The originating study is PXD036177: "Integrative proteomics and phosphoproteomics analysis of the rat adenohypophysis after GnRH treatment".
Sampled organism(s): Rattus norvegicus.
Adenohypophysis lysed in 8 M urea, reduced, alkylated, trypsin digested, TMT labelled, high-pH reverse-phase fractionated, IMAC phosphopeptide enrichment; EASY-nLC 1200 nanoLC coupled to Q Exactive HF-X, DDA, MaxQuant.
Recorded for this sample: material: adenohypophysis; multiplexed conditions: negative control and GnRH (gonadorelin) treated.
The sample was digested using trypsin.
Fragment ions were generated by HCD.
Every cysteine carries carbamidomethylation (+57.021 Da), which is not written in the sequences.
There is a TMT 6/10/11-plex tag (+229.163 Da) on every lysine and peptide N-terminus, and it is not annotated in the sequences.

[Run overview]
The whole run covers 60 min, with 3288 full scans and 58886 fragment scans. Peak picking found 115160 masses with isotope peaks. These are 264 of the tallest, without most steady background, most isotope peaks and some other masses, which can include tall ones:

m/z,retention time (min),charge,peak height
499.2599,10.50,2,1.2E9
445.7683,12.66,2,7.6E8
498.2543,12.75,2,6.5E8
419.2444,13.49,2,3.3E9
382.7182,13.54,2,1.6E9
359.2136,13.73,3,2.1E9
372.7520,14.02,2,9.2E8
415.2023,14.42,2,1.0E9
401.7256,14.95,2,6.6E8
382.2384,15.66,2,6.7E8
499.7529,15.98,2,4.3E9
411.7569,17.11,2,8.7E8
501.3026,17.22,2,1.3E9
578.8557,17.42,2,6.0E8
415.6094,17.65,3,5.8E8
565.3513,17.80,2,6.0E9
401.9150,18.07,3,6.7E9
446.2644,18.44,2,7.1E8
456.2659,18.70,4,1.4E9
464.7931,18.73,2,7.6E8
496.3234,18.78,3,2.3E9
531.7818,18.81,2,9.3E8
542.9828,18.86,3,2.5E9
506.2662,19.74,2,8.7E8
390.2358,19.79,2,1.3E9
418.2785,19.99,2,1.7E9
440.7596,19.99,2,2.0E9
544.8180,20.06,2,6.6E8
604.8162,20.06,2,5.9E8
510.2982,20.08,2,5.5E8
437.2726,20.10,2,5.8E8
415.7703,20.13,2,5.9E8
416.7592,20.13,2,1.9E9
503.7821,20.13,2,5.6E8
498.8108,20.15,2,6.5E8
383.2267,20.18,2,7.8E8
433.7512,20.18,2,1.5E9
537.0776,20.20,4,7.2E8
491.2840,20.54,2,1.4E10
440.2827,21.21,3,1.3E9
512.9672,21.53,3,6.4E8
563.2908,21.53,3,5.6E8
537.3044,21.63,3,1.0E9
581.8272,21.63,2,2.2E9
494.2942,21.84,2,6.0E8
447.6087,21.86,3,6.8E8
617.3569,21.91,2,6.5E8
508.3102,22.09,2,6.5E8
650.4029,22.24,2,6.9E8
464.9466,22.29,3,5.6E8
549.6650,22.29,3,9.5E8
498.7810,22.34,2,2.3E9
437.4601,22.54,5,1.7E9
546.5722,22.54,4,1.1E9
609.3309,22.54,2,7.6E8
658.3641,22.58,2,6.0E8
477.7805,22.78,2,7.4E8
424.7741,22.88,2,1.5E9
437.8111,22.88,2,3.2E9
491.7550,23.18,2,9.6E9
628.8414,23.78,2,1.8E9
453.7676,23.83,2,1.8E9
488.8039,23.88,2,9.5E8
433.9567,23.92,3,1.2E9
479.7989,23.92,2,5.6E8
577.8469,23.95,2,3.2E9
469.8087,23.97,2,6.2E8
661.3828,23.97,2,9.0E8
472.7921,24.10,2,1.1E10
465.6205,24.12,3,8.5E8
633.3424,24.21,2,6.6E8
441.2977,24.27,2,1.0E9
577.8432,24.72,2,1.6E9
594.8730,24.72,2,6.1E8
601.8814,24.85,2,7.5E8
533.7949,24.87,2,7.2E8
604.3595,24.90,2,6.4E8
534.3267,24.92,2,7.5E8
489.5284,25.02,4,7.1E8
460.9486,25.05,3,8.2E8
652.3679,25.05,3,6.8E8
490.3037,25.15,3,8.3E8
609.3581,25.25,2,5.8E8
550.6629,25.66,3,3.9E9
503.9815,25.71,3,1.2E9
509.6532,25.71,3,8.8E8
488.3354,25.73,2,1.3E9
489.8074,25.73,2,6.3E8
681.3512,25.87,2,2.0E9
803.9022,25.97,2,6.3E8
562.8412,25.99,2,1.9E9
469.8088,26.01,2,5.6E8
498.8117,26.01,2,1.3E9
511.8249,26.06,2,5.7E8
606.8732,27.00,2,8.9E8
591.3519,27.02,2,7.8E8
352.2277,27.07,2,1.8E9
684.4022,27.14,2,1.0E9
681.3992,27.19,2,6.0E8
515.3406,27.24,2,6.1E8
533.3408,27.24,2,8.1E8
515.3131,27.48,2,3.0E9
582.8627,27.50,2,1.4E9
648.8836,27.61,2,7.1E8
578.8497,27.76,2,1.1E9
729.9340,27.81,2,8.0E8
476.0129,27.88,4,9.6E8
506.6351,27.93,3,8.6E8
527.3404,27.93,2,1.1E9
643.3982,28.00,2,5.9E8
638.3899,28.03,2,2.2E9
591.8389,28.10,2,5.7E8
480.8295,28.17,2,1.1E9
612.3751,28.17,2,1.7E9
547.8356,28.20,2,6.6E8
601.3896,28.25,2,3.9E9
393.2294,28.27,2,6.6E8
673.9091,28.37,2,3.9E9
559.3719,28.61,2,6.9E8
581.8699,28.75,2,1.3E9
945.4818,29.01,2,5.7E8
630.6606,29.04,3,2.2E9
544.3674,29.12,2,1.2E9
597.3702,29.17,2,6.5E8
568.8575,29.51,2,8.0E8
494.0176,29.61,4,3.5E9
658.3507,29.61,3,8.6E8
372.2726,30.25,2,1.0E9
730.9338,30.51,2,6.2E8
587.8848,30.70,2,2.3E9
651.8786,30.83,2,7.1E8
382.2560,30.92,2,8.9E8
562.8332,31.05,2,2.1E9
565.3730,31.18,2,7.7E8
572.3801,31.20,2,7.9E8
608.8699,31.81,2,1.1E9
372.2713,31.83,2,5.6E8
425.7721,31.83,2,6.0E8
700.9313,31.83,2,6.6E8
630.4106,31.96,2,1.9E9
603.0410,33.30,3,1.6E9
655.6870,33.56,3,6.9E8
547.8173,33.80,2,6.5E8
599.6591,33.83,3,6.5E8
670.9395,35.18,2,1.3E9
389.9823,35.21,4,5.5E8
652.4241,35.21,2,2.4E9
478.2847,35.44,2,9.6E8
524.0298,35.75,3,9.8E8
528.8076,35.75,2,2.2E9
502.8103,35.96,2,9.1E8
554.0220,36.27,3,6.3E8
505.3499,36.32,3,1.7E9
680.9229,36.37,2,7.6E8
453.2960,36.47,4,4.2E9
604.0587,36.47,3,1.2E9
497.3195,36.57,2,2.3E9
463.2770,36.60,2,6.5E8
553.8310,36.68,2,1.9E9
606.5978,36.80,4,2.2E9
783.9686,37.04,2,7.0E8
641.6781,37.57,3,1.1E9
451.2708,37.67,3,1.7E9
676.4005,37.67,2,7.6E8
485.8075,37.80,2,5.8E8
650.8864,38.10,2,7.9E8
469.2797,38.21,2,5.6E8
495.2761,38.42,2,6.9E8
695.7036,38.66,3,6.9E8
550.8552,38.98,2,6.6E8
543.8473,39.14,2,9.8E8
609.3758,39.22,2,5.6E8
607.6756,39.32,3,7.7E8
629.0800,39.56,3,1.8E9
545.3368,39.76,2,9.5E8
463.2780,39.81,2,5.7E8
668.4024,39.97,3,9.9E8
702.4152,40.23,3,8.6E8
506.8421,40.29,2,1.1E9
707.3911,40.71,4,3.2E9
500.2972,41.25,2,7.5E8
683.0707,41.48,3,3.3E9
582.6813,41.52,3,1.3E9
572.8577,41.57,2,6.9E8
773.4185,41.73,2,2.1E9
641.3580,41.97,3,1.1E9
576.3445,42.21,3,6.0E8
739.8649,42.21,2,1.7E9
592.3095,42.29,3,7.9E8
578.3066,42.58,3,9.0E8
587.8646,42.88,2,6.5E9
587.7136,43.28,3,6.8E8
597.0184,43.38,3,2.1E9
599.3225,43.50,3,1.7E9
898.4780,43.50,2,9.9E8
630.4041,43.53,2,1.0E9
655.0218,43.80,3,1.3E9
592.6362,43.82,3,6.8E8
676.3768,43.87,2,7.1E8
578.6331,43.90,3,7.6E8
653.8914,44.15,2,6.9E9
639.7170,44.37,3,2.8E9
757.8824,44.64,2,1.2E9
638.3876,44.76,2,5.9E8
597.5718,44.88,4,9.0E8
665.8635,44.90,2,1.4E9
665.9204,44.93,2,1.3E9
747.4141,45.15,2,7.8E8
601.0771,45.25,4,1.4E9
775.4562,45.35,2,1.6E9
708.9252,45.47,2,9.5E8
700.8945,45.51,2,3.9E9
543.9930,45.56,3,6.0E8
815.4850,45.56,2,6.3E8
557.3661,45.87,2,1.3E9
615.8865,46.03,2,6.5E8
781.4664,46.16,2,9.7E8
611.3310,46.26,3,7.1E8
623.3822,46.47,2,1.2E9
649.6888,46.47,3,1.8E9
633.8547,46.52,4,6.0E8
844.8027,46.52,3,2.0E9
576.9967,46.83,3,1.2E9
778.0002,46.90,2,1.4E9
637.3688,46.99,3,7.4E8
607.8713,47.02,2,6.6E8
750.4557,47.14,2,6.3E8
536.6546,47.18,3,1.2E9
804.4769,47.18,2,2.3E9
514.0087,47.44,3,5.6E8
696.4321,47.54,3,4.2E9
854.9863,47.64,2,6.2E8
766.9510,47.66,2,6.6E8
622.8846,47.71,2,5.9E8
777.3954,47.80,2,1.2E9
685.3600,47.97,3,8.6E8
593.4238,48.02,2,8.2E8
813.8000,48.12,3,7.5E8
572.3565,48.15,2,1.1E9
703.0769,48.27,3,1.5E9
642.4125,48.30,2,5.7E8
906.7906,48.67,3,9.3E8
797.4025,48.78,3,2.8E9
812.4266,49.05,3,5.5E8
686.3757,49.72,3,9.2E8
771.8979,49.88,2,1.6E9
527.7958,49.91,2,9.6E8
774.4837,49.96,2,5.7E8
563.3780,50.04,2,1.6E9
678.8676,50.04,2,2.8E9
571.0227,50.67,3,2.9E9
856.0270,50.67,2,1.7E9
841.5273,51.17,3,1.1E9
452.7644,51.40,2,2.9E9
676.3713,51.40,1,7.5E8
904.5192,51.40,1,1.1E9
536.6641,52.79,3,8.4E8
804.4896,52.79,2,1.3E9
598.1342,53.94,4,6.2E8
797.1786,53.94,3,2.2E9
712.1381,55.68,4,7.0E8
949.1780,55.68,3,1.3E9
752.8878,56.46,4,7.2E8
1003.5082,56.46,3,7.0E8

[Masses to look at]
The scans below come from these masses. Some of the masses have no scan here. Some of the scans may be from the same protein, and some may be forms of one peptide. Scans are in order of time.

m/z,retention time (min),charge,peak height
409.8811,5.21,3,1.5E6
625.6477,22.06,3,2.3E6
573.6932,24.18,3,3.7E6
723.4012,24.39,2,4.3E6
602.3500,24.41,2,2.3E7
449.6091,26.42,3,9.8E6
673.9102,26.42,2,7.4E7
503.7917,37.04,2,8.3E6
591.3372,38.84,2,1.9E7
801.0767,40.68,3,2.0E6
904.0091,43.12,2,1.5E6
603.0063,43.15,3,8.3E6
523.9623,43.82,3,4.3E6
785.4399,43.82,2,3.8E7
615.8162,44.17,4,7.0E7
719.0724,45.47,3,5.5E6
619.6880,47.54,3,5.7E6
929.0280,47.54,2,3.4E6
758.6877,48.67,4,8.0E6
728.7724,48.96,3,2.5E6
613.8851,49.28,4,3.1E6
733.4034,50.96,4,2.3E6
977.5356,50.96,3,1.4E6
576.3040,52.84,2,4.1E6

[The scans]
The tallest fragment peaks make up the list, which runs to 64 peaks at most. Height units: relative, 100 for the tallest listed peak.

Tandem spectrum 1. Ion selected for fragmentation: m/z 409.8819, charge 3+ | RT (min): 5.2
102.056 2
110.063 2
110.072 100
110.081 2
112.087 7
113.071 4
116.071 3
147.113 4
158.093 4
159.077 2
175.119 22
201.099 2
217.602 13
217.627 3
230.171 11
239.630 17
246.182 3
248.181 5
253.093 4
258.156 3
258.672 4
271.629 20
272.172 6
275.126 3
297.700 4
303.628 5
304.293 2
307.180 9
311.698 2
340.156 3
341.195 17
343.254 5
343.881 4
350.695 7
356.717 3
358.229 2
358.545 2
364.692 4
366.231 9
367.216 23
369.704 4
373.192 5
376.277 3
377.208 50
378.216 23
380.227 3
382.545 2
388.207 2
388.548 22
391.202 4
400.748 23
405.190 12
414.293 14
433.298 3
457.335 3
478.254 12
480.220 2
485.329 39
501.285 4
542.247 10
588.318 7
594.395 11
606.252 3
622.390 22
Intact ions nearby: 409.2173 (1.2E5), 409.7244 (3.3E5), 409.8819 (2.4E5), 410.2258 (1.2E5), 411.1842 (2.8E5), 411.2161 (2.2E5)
Rank 1: IAAHHM[Oxidation]M[Oxidation]R, confident
Annotation:
110.072	H immonium
112.087	R-NH3 immonium
158.093	y(1)-NH3
175.119	y(1)
230.171	cleaved tag
258.156	y(2)-CH4SO
271.629	y(4)-CH4SO++
303.628	y(4)++
311.698	b(4)++
343.254	b(1)
380.227	b(5)++
388.548	precursor-CH4SO+++
405.190	y(3)-CH4SO
414.293	b(2)
457.335	a(3)
485.329	b(3)
542.247	y(4)-CH4SO
594.395	a(4)
606.252	y(4)
622.390	b(4)

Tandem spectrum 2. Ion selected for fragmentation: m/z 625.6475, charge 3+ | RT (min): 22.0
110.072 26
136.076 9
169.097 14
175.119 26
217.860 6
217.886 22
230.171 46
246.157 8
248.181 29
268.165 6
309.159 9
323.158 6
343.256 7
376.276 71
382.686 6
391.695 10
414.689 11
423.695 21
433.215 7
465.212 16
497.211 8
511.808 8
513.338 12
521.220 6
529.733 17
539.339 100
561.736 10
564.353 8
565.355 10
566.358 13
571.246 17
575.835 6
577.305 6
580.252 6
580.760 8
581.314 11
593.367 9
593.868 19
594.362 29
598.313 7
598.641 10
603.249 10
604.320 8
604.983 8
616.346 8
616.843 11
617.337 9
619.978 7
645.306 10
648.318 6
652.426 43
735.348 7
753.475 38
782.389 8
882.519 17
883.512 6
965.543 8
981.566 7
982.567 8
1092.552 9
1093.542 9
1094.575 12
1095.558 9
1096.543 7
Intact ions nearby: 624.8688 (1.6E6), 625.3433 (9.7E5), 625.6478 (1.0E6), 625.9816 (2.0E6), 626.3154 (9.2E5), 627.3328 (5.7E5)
Rank 1: M[Oxidation]MHSNM[Oxidation]ETLYK, leaning; alternatively MM[Oxidation]HSNM[Oxidation]ETLYK, doubtful
Annotation (best match):
110.072	H immonium
136.076	Y immonium
230.171	cleaved tag
323.158	b(3)++
376.276	y(1)
414.689	b(5)-H2O++
423.695	b(5)++
497.211	b(6)++
539.339	y(2)
561.736	b(7)++
603.249	b(8)-H2O++
619.978	precursor-NH3+++
645.306	b(3)
652.426	y(3)
753.475	y(4)
782.389	b(5)-CH4SO
882.519	y(5)

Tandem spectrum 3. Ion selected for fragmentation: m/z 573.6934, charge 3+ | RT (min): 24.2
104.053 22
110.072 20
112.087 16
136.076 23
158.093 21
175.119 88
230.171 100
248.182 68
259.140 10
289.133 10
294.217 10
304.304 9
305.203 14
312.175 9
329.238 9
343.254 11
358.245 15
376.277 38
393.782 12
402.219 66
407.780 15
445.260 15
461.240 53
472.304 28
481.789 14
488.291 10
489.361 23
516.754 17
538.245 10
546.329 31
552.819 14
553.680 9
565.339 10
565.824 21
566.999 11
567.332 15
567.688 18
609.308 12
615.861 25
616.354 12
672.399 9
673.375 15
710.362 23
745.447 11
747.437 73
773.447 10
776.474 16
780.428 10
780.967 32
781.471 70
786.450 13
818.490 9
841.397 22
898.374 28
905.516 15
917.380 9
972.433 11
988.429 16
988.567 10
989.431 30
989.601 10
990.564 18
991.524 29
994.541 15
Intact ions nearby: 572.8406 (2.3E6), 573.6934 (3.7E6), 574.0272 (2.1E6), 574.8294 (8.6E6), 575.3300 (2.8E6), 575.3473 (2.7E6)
Rank 1: KQVESAELK, fairly confident
Annotation:
230.171	cleaved tag
294.217	b(1)++
358.245	b(2)++
376.277	y(1)
407.780	b(3)++
472.304	b(4)++
489.361	y(2)
567.688	precursor-H2O+++
615.861	b(7)++
672.399	b(8)++
776.474	y(5)
905.516	y(6)
Likely co-fragmented peptide: SYETMMR, charge 2, m/z 573.78; its peaks: y(1) 175.119, y(4) 538.245, b(3) 609.308, b(4) 710.362, b(5) 841.397, b(6) 972.433

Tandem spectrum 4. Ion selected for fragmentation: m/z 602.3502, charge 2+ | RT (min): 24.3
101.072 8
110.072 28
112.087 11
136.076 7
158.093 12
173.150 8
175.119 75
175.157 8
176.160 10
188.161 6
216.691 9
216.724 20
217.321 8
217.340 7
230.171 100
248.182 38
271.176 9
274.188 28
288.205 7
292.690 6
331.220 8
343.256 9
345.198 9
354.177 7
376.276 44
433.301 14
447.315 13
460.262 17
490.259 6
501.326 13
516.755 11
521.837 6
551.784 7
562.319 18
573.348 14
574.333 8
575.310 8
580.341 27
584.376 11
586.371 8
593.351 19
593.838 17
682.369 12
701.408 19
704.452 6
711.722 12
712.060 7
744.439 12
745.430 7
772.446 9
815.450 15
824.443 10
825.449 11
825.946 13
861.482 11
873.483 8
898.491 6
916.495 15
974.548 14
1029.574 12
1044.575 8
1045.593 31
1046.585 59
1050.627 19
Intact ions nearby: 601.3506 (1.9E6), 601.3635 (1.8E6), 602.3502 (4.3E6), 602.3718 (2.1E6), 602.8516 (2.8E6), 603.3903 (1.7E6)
Rank 1: TELQNTLR, confident
Annotation:
101.072	Q immonium
112.087	R-NH3 immonium
158.093	y(1)-NH3
175.119	y(1)
230.171	cleaved tag
271.176	y(2)-NH3
288.205	y(2)
331.220	b(1)
460.262	b(2)
573.348	b(3)
593.351	precursor-H2O++
593.838	precursor-NH3++
701.408	b(4)
744.439	y(6)
815.450	b(5)
873.483	y(7)
898.491	b(6)-H2O
916.495	b(6)
1029.574	b(7)

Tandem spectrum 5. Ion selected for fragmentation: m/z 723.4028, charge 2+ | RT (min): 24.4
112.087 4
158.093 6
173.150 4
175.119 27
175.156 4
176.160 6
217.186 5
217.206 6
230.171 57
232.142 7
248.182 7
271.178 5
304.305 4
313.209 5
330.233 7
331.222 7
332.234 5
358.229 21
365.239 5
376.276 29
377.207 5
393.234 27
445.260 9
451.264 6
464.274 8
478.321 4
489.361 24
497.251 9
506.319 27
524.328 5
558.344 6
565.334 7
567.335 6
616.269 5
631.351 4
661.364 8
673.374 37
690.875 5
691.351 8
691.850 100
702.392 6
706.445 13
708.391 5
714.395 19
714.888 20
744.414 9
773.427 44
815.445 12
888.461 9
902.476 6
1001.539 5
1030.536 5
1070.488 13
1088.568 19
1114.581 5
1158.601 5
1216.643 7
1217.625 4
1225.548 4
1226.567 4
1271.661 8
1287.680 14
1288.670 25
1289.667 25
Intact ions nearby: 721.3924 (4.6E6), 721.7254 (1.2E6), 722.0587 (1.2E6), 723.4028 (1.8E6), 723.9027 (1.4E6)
Rank 1: QSLDAASQQLR, confident
Annotation:
112.087	R-NH3 immonium
158.093	y(1)-NH3
175.119	y(1)
230.171	cleaved tag
271.178	y(2)-NH3
330.233	a(1)
358.229	b(1)
445.260	b(2)
558.344	b(3)
631.351	y(5)
673.374	b(4)
702.392	y(6)
714.395	precursor-H2O++
714.888	precursor-NH3++
744.414	b(5)
773.427	y(7)
815.445	b(6)
888.461	y(8)
902.476	b(7)
1001.539	y(9)
1030.536	b(8)
1088.568	y(10)
1158.601	b(9)

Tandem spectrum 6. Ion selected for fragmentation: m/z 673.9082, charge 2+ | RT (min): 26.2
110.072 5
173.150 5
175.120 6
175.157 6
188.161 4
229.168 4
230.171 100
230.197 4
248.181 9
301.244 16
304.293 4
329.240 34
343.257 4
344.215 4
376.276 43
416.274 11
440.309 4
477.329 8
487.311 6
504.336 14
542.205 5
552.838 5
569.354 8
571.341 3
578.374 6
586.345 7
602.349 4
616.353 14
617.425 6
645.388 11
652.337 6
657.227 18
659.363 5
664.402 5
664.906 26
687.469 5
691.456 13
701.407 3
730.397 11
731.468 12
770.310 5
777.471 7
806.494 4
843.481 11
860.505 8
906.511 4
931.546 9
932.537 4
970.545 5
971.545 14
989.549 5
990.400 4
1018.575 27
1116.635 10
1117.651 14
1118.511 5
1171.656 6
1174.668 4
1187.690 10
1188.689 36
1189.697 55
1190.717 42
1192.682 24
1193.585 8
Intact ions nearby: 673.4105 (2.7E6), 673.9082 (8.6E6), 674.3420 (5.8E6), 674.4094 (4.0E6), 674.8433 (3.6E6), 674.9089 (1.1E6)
Rank 1: VSAENLQK, confident
Annotation:
230.171	cleaved tag
301.244	a(1)
329.240	b(1)
376.276	y(1)
416.274	b(2)
487.311	b(3)
504.336	y(2)
616.353	b(4)
617.425	y(3)
664.906	precursor-H2O++
730.397	b(5)
731.468	y(4)
843.481	b(6)
860.505	y(5)
931.546	y(6)
971.545	b(7)
1018.575	y(7)

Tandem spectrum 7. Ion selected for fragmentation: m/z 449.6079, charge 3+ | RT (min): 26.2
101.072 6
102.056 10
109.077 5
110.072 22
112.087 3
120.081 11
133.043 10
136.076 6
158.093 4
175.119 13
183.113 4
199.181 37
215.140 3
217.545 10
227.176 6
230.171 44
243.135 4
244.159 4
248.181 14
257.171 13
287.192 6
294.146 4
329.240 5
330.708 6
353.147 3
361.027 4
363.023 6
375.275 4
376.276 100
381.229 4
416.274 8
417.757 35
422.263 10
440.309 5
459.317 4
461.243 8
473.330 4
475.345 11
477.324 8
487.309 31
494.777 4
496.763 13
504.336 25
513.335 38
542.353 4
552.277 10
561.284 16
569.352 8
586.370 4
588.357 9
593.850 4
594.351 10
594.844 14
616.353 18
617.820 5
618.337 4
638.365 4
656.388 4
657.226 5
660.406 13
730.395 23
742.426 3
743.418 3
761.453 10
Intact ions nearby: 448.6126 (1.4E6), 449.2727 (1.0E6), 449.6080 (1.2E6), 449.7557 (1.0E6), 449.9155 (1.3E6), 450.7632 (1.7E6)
The same neutral mass as scan 6, at another charge and at about the same time. The peaks in common include that scan's b(1), b(2), b(3), b(4), b(5), y(1) and y(2).
Rank 1: VSAENLQK, confident
Annotation:
101.072	Q immonium
102.056	E immonium
230.171	cleaved tag
244.159	y(2)-NH3++
329.240	b(1)
376.276	y(1)
416.274	b(2)
459.317	a(3)
487.309	b(3)
504.336	y(2)
588.357	a(4)
616.353	b(4)
730.395	b(5)

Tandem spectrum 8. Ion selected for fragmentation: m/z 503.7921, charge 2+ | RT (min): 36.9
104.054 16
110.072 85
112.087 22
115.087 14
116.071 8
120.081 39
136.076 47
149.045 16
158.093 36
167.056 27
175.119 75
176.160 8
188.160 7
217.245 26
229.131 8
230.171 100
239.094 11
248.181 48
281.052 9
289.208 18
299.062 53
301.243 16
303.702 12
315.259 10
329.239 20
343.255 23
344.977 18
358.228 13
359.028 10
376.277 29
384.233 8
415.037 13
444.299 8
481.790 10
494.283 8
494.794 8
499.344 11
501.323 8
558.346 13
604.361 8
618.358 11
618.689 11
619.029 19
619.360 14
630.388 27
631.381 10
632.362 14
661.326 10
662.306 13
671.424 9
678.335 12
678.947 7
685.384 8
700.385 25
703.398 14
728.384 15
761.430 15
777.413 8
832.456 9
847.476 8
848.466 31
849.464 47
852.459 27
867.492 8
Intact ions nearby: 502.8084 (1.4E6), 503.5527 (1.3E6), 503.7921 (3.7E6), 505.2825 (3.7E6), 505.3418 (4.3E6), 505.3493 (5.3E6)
Rank 1: VLGMMAR, fairly confident
Annotation:
104.054	M immonium
112.087	R-NH3 immonium
158.093	y(1)-NH3
175.119	y(1)
229.131	y(2)-NH3
230.171	cleaved tag
301.243	a(1)
329.239	b(1)
494.794	precursor-H2O++
499.344	b(3)
630.388	b(4)
661.326	y(6)-NH3
678.335	y(6)
761.430	b(5)
832.456	b(6)

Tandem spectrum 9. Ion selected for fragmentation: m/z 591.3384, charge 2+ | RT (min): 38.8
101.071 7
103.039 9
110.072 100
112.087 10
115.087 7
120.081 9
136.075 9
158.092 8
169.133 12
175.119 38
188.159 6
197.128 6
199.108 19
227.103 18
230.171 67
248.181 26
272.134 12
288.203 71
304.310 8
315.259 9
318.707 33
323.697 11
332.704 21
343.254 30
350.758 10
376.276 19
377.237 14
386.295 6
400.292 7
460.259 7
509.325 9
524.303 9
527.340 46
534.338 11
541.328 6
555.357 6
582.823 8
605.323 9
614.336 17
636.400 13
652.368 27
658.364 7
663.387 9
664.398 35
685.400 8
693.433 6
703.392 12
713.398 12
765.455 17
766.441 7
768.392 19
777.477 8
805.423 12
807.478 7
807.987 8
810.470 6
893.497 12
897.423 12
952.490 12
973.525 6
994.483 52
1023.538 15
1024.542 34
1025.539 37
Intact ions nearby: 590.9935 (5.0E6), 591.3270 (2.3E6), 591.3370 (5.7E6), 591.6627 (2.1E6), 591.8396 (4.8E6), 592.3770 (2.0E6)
Rank 1: FFQIQNR, confident
Annotation:
101.071	Q immonium
112.087	R-NH3 immonium
120.081	F immonium
158.092	y(1)-NH3
175.119	y(1)
230.171	cleaved tag
272.134	y(2)-NH3
377.237	b(1)
524.303	b(2)
582.823	precursor-NH3++
652.368	b(3)
658.364	y(5)
765.455	b(4)
805.423	y(6)
893.497	b(5)

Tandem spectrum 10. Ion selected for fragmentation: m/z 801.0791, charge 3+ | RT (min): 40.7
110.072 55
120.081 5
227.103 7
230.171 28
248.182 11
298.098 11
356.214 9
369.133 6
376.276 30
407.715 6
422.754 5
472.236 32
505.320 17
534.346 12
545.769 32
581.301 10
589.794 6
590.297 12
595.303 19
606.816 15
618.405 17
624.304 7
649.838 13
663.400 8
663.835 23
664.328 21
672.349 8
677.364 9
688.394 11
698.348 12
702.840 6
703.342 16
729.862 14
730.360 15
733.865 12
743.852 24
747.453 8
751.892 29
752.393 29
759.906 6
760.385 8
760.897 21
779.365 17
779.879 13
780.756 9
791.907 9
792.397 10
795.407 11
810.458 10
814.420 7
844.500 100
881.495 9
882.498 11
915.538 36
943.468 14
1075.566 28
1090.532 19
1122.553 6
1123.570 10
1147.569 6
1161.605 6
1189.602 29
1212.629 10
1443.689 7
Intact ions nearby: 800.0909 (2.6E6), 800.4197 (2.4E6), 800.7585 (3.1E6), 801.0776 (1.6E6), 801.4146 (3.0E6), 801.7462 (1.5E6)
Rank 1: FWNHEFVHCAPEIEK, confident
Annotation:
110.072	H immonium
120.081	F immonium
227.103	int. PE
230.171	cleaved tag
298.098	int. HC
369.133	int. HCA
376.276	y(1)
407.715	b(4)++
422.754	y(5)++
472.236	b(5)++
505.320	y(2)
545.769	b(6)++
595.303	b(7)++
606.816	y(8)++
618.405	y(3)
663.835	b(8)++
677.364	b(3)
743.852	b(9)++
747.453	y(4)
779.365	b(10)++
795.407	precursor-NH3+++
814.420	b(4)
844.500	y(5)
915.538	y(6)
943.468	b(5)
1075.566	y(7)
1090.532	b(6)
1161.605	a(7)
1189.602	b(7)
1212.629	y(8)

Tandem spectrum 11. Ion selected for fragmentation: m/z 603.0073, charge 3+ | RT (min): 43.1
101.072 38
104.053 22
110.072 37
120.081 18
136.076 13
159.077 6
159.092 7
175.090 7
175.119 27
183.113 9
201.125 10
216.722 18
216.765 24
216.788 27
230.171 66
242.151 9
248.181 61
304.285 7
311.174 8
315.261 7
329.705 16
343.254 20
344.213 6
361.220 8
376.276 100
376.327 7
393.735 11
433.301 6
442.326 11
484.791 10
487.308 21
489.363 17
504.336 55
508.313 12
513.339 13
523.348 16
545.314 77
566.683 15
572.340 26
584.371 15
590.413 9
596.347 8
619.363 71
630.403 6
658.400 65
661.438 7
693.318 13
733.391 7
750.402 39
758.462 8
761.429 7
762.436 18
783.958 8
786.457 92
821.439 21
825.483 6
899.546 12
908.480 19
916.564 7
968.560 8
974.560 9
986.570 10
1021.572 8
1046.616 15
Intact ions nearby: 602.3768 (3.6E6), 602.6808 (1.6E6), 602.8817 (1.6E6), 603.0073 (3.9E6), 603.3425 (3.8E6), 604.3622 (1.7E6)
Rank 1: VSELQLSAMDQK, confident
Annotation:
101.072	Q immonium
104.053	M immonium
159.077	int. SA
183.113	int. LS-H2O
201.125	int. LS
230.171	cleaved tag
242.151	int. LQ
376.276	y(1)
487.308	y(2)-NH3
504.336	y(2)
545.314	b(3)
619.363	y(3)
630.403	a(4)
658.400	b(4)
750.402	y(4)
758.462	a(5)
786.457	b(5)
821.439	y(5)
899.546	b(6)
908.480	y(6)
968.560	b(7)-H2O
986.570	b(7)

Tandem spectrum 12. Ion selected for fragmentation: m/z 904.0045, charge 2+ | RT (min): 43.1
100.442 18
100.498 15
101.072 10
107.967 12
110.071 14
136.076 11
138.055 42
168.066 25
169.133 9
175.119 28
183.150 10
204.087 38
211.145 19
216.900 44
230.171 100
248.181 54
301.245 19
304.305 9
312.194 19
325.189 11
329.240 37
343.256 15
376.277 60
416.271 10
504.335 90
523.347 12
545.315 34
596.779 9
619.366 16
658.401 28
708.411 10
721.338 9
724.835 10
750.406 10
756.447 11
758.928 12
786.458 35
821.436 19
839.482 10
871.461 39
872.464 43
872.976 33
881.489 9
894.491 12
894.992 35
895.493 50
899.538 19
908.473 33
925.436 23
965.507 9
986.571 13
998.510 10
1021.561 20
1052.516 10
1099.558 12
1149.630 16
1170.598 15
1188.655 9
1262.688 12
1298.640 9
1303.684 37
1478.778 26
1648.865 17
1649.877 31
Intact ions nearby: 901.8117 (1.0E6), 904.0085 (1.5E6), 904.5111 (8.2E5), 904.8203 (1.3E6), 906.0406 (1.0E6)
The same neutral mass as scan 11, at another charge and at about the same time. Shared peaks include that scan's b(6), b(7), y(1), y(2), y(3), y(4), y(5) and y(6).
Rank 1: VSELQLSAMDQK, confident
Annotation:
101.072	Q immonium
230.171	cleaved tag
301.245	a(1)
329.240	b(1)
376.277	y(1)
416.271	b(2)
504.335	y(2)
545.315	b(3)
619.366	y(3)
658.401	b(4)
750.406	y(4)
786.458	b(5)
821.436	y(5)
894.992	precursor-H2O++
895.493	precursor-NH3++
899.538	b(6)
908.473	y(6)
986.571	b(7)
1021.561	y(7)
1149.630	y(8)
1188.655	b(9)
1262.688	y(9)
1303.684	b(10)
1478.778	y(11)

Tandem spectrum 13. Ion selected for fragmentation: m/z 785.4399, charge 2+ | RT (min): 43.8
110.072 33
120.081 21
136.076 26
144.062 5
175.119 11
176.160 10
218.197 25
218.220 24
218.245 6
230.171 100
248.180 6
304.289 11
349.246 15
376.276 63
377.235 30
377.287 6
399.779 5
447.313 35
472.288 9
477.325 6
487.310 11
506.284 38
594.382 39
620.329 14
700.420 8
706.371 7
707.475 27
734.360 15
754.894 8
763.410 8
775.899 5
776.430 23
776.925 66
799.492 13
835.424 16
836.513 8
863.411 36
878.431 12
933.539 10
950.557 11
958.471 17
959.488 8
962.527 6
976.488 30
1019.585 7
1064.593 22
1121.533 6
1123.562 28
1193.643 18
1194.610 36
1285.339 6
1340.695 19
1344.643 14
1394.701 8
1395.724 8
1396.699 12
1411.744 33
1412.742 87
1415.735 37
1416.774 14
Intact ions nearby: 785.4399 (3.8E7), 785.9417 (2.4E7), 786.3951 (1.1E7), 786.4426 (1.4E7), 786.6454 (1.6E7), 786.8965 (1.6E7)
Rank 1: FENNELFAK, confident
Annotation:
120.081	F immonium
230.171	cleaved tag
349.246	a(1)
376.276	y(1)
377.235	b(1)
447.313	y(2)
506.284	b(2)
594.382	y(3)
620.329	b(3)
706.371	a(4)
707.475	y(4)
734.360	b(4)
776.430	precursor-H2O++
776.925	precursor-NH3++
836.513	y(5)
863.411	b(5)
933.539	y(6)-NH3
950.557	y(6)
958.471	b(6)-H2O
976.488	b(6)
1064.593	y(7)
1123.562	b(7)
1193.643	y(8)
1194.610	b(8)

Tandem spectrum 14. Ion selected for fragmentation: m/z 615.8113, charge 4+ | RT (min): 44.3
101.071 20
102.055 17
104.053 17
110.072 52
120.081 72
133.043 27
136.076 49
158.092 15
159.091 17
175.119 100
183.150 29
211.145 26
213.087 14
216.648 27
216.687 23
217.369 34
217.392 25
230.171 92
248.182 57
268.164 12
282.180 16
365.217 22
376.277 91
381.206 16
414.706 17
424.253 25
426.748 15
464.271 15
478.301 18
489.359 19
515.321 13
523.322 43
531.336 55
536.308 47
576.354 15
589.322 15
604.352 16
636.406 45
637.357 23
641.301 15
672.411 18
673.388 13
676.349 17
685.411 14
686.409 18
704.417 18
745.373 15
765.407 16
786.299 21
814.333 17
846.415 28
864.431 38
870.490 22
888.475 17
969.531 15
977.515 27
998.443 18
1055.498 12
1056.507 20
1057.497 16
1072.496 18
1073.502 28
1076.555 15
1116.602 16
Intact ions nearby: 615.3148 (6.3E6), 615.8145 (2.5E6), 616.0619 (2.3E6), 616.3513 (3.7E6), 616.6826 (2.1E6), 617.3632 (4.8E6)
Rank 1: FSPDSTLLATCSADQTCK, fairly confident
Annotation:
101.071	Q immonium
120.081	F immonium
133.043	C(cam) immonium
230.171	cleaved tag
376.277	y(1)
464.271	b(2)
536.308	y(2)
637.357	y(3)
676.349	b(4)
745.373	b(5)-H2O
765.407	y(4)
846.415	b(6)-H2O
864.431	b(6)
977.515	b(7)

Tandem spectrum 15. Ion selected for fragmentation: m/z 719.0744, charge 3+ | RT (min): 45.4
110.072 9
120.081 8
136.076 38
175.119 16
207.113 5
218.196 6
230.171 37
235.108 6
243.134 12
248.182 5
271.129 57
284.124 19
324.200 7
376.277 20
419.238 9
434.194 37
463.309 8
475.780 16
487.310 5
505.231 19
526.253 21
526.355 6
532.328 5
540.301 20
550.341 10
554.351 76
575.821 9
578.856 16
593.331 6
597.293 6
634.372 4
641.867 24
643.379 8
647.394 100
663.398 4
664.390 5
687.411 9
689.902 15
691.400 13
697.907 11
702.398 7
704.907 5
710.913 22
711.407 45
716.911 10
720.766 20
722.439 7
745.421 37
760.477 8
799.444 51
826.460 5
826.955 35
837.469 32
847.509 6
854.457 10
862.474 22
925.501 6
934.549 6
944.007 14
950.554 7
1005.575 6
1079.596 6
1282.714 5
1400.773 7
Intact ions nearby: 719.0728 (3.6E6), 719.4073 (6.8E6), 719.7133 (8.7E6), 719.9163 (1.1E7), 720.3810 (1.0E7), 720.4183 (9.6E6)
Rank 1: GGPIPADLEAASSLPSSK, confident
Annotation:
230.171	cleaved tag
284.124	int. PAD
324.200	y(4)++
376.277	y(1)
463.309	y(2)
526.253	int. PADLE
526.355	a(4)
532.328	y(3)-H2O
550.341	y(3)
554.351	b(4)
597.293	int. PADLEA
647.394	y(4)
722.439	b(6)
760.477	y(5)
837.469	b(7)
847.509	y(6)
934.549	y(7)
950.554	b(8)
1005.575	y(8)
1079.596	b(9)

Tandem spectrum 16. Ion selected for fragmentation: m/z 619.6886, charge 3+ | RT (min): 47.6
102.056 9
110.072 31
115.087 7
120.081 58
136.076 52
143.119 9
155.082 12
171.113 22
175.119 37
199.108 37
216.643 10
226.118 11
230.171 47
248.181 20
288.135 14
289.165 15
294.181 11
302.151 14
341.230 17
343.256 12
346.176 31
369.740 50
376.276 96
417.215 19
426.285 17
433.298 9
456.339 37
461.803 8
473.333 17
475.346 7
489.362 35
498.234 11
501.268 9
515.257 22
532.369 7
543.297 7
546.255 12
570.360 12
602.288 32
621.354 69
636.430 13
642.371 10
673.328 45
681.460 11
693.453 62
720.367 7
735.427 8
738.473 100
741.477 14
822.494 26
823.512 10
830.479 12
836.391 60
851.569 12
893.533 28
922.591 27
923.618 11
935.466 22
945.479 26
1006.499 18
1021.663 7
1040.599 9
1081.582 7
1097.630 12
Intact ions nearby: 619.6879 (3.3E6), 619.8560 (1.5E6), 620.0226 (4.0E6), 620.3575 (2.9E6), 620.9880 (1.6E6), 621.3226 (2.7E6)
Rank 1: LLPQGLAVYASPENR, confident
Annotation:
102.056	E immonium
136.076	Y immonium
175.119	y(1)
230.171	cleaved tag
289.165	y(2)
343.256	b(1)
456.339	b(2)
498.234	y(4)-NH3
515.257	y(4)
602.288	y(5)
673.328	y(6)
681.460	b(4)
738.473	b(5)
836.391	y(7)
851.569	b(6)
922.591	b(7)
935.466	y(8)
1006.499	y(9)
1021.663	b(8)

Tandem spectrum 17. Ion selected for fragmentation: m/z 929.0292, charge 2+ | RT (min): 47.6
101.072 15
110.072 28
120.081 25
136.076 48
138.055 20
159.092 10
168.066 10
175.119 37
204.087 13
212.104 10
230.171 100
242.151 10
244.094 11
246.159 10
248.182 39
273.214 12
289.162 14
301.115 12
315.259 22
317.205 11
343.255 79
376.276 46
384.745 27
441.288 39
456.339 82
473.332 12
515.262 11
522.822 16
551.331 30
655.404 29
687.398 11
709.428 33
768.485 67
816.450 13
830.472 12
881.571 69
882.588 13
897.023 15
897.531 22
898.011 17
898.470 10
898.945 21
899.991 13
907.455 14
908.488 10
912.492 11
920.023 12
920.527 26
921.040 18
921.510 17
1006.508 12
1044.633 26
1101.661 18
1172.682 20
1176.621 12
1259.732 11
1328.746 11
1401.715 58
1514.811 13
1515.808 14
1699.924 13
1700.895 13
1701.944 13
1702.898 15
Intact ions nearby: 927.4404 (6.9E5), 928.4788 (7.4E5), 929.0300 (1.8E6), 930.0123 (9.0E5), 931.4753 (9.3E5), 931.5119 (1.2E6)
The same neutral mass as scan 16, in a different charge state and at about the same time. Recurring here: scan 16's b(1), b(2), y(1), y(2), y(4) and y(9).
Rank 1: LLPQGLAVYASPENR, confident
Annotation:
101.072	Q immonium
136.076	Y immonium
175.119	y(1)
230.171	cleaved tag
242.151	int. GLA
289.162	y(2)
315.259	a(1)
343.255	b(1)
456.339	b(2)
515.262	y(4)
920.023	precursor-H2O++
920.527	precursor-NH3++
1006.508	y(9)
1176.621	y(11)
1401.715	y(13)
1514.811	y(14)
1515.808	y(14) iso1

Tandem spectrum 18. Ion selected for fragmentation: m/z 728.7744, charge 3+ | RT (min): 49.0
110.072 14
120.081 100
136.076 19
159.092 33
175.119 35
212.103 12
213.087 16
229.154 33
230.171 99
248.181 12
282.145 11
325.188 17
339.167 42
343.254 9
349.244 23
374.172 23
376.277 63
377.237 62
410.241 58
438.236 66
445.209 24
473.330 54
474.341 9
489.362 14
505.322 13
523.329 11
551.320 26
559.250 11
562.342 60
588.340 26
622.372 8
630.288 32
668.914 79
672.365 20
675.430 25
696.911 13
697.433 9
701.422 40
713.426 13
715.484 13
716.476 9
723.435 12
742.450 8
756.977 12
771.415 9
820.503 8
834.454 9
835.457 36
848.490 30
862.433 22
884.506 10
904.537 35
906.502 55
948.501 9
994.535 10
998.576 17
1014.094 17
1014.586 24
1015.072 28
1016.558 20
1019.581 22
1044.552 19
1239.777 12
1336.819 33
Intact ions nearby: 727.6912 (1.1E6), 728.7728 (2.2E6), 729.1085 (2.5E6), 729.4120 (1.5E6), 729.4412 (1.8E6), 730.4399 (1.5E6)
Rank 1: FPNLFPPLKPETVAR, confident
Annotation:
120.081	F immonium
175.119	y(1)
230.171	cleaved tag
325.188	int. PNL
349.244	a(1)
377.237	b(1)
588.340	b(3)
668.914	y(10)++
672.365	y(6)
701.422	b(4)
742.450	y(11)++
756.977	b(9)++
848.490	b(5)
904.537	y(14)++
1239.777	y(9)
1336.819	y(10)

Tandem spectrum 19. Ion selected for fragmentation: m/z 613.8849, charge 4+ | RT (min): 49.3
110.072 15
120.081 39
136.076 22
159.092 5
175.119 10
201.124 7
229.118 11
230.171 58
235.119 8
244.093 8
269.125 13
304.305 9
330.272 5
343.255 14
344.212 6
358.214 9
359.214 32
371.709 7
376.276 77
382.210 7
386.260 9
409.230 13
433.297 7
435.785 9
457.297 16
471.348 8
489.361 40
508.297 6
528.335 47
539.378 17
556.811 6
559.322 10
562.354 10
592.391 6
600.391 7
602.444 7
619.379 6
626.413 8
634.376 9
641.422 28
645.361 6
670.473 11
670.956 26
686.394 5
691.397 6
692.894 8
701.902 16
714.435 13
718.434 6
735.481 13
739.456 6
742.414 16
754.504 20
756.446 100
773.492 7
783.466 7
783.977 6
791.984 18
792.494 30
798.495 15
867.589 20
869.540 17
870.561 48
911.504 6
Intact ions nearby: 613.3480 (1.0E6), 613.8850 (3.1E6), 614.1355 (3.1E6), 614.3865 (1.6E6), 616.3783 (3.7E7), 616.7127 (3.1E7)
Rank 1: NLALDINELKPGNLLK, confident
Annotation:
201.124	int. LD-CO
229.118	int. LD
230.171	cleaved tag
244.093	int. NE
269.125	int. PGN
344.212	b(1)
376.276	y(1)
382.210	int. PGNL
435.785	y(6)++
457.297	b(2)
471.348	y(2)-H2O
489.361	y(2)
528.335	b(3)
600.391	int. ELK
602.444	y(3)
641.422	b(4)
670.956	y(8)++
714.435	int. NELK
735.481	y(9)++
756.446	b(5)
783.466	b(10)-NH3++
791.984	b(10)++
792.494	y(10)++
870.561	y(6)

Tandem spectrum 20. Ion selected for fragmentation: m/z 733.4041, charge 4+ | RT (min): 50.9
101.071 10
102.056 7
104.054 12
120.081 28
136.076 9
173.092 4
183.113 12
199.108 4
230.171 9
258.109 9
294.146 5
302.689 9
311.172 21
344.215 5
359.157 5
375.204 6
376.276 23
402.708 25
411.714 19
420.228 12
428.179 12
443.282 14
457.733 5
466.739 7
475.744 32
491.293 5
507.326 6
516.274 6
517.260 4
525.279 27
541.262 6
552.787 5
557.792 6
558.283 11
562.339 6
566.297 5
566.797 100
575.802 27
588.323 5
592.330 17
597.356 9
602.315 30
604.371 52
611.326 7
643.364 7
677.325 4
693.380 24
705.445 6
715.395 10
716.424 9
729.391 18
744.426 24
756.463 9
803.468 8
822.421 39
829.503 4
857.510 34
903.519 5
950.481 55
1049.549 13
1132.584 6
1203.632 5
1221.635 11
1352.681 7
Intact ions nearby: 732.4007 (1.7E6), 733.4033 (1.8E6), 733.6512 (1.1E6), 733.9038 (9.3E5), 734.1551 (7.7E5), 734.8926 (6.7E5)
Rank 1: NVPGFLPTNDLSQPTGFLAQPMK, fairly confident
Annotation:
101.071	Q immonium
104.054	M immonium
120.081	F immonium
230.171	cleaved tag
302.689	y(3)++
344.215	b(1)
376.276	y(1)
428.179	int. PTND
443.282	b(2)
541.262	int. PTNDL
597.356	b(4)
604.371	y(3)
744.426	b(5)
803.468	y(5)
857.510	b(6)

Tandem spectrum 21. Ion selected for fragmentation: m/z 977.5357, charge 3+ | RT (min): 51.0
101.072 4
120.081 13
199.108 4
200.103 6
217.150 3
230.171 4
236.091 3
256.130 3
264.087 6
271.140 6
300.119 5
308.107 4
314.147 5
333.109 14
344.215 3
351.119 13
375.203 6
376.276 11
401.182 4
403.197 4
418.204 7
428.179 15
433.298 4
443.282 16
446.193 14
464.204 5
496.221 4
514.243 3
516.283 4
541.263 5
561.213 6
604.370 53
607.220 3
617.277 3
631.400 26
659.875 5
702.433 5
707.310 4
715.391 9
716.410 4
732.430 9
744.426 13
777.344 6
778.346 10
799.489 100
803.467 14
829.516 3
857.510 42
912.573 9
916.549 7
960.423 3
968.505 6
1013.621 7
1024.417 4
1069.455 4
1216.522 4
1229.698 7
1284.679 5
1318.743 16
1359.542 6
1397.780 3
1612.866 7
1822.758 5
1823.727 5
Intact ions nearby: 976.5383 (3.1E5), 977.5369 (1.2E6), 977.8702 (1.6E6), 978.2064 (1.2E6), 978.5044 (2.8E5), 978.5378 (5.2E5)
Same neutral mass as scan 20, at another charge and at about the same time. Shared peaks include scan 20's b(1), b(2), b(5), b(6), y(1), y(3) and y(5).
Rank 1: NVPGFLPTNDLSQPTGFLAQPMK, confident
Annotation:
101.072	Q immonium
120.081	F immonium
230.171	cleaved tag
256.130	int. PTG
344.215	b(1)
376.276	y(1)
403.197	int. PTGF
428.179	int. PTND
443.282	b(2)
516.283	int. PTGFL
541.263	int. PTNDL
604.370	y(3)
659.875	y(10)++
732.430	y(4)
744.426	b(5)
803.467	y(5)
829.516	a(6)
857.510	b(6)
916.549	y(6)
1284.679	b(10)
1318.743	y(10)
1612.866	b(13)

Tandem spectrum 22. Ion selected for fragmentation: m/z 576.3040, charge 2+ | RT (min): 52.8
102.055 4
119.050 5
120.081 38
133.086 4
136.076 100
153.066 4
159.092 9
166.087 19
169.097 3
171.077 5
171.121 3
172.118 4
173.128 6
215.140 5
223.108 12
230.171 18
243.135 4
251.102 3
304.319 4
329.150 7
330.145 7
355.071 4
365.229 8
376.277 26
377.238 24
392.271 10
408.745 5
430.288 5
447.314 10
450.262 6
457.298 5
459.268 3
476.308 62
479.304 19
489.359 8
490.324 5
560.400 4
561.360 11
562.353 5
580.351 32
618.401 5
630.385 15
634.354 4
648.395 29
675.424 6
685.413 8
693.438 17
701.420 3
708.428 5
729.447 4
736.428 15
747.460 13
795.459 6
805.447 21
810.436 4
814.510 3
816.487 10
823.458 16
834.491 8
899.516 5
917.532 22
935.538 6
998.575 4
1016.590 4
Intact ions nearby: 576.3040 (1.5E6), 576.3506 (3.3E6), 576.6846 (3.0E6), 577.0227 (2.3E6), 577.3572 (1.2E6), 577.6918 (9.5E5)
Rank 1: FVPYSYF, fairly confident
Annotation:
120.081	F immonium
136.076	Y immonium
166.087	y(1)
223.108	int. YS-CO
230.171	cleaved tag
251.102	int. YS
329.150	y(2)
377.238	b(1)
476.308	b(2)
708.428	a(4)
736.428	b(4)
795.459	a(5)
805.447	b(5)-H2O
823.458	b(5)

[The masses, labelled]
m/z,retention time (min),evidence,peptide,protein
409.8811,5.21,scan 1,IAAHHM[Oxidation]M[Oxidation]R,Cnot1
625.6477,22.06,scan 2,M[Oxidation]MHSNM[Oxidation]ETLYK (site uncertain),Diaph1
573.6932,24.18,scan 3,KQVESAELK,Mad1l1
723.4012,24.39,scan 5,QSLDAASQQLR,Mad1l1
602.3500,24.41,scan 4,TELQNTLR,Osbp
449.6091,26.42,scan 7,VSAENLQK,Diaph1
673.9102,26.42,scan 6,VSAENLQK,Diaph1
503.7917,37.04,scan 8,VLGMMAR,Cnot1
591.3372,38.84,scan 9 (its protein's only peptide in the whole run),FFQIQNR,Rig1 (rests on one peptide)
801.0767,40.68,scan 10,FWNHEFVHCAPEIEK,Cnot1
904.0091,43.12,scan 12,VSELQLSAMDQK,Mad1l1
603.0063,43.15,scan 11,VSELQLSAMDQK,Mad1l1
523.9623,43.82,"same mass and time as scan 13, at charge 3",FENNELFAK,Diaph1
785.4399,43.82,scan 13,FENNELFAK,Diaph1
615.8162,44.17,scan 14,FSPDSTLLATCSADQTCK,Mlst8
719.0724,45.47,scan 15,GGPIPADLEAASSLPSSK,Mad1l1
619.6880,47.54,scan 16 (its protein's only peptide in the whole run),LLPQGLAVYASPENR,Mrpl9 (rests on one peptide)
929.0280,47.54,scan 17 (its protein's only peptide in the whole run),LLPQGLAVYASPENR,Mrpl9 (rests on one peptide)
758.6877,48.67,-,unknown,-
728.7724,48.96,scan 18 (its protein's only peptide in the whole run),FPNLFPPLKPETVAR,Dhrs3 (rests on one peptide)
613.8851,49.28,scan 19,NLALDINELKPGNLLK,Cnot1
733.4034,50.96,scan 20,NVPGFLPTNDLSQPTGFLAQPMK,Cnot1
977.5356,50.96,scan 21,NVPGFLPTNDLSQPTGFLAQPMK,Cnot1
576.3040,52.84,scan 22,FVPYSYF,Osbp

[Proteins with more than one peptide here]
- Scans 1, 8, 10, 19, 20 and 21: 5 peptides of CCR4-NOT transcription complex, subunit 1 (Cnot1, G3V7M0). These scans cover residues 293-299, 1289-1304, 1439-1446, 1578-1600 and 2337-2351 of its 2376 residues.
- Scans 2, 6, 7 and 13: 3 peptides of Protein diaphanous homolog 1 (Diaph1, F1M775). These scans cover residues 799-807, 1043-1050 and 1099-1109 of its 1265 residues.
- Scans 3, 5, 11, 12 and 15: 4 peptides of Mitotic arrest deficient 1 like 1 (Mad1l1, A0A8I6A596). These scans cover residues 185-195, 215-226, 630-647 and 654-662 of its 766 residues.
- Scans 4 and 22: 2 peptides of Oxysterol-binding protein (Osbp, D4A9D8). These scans cover residues 203-210 and 611-617 of its 805 residues.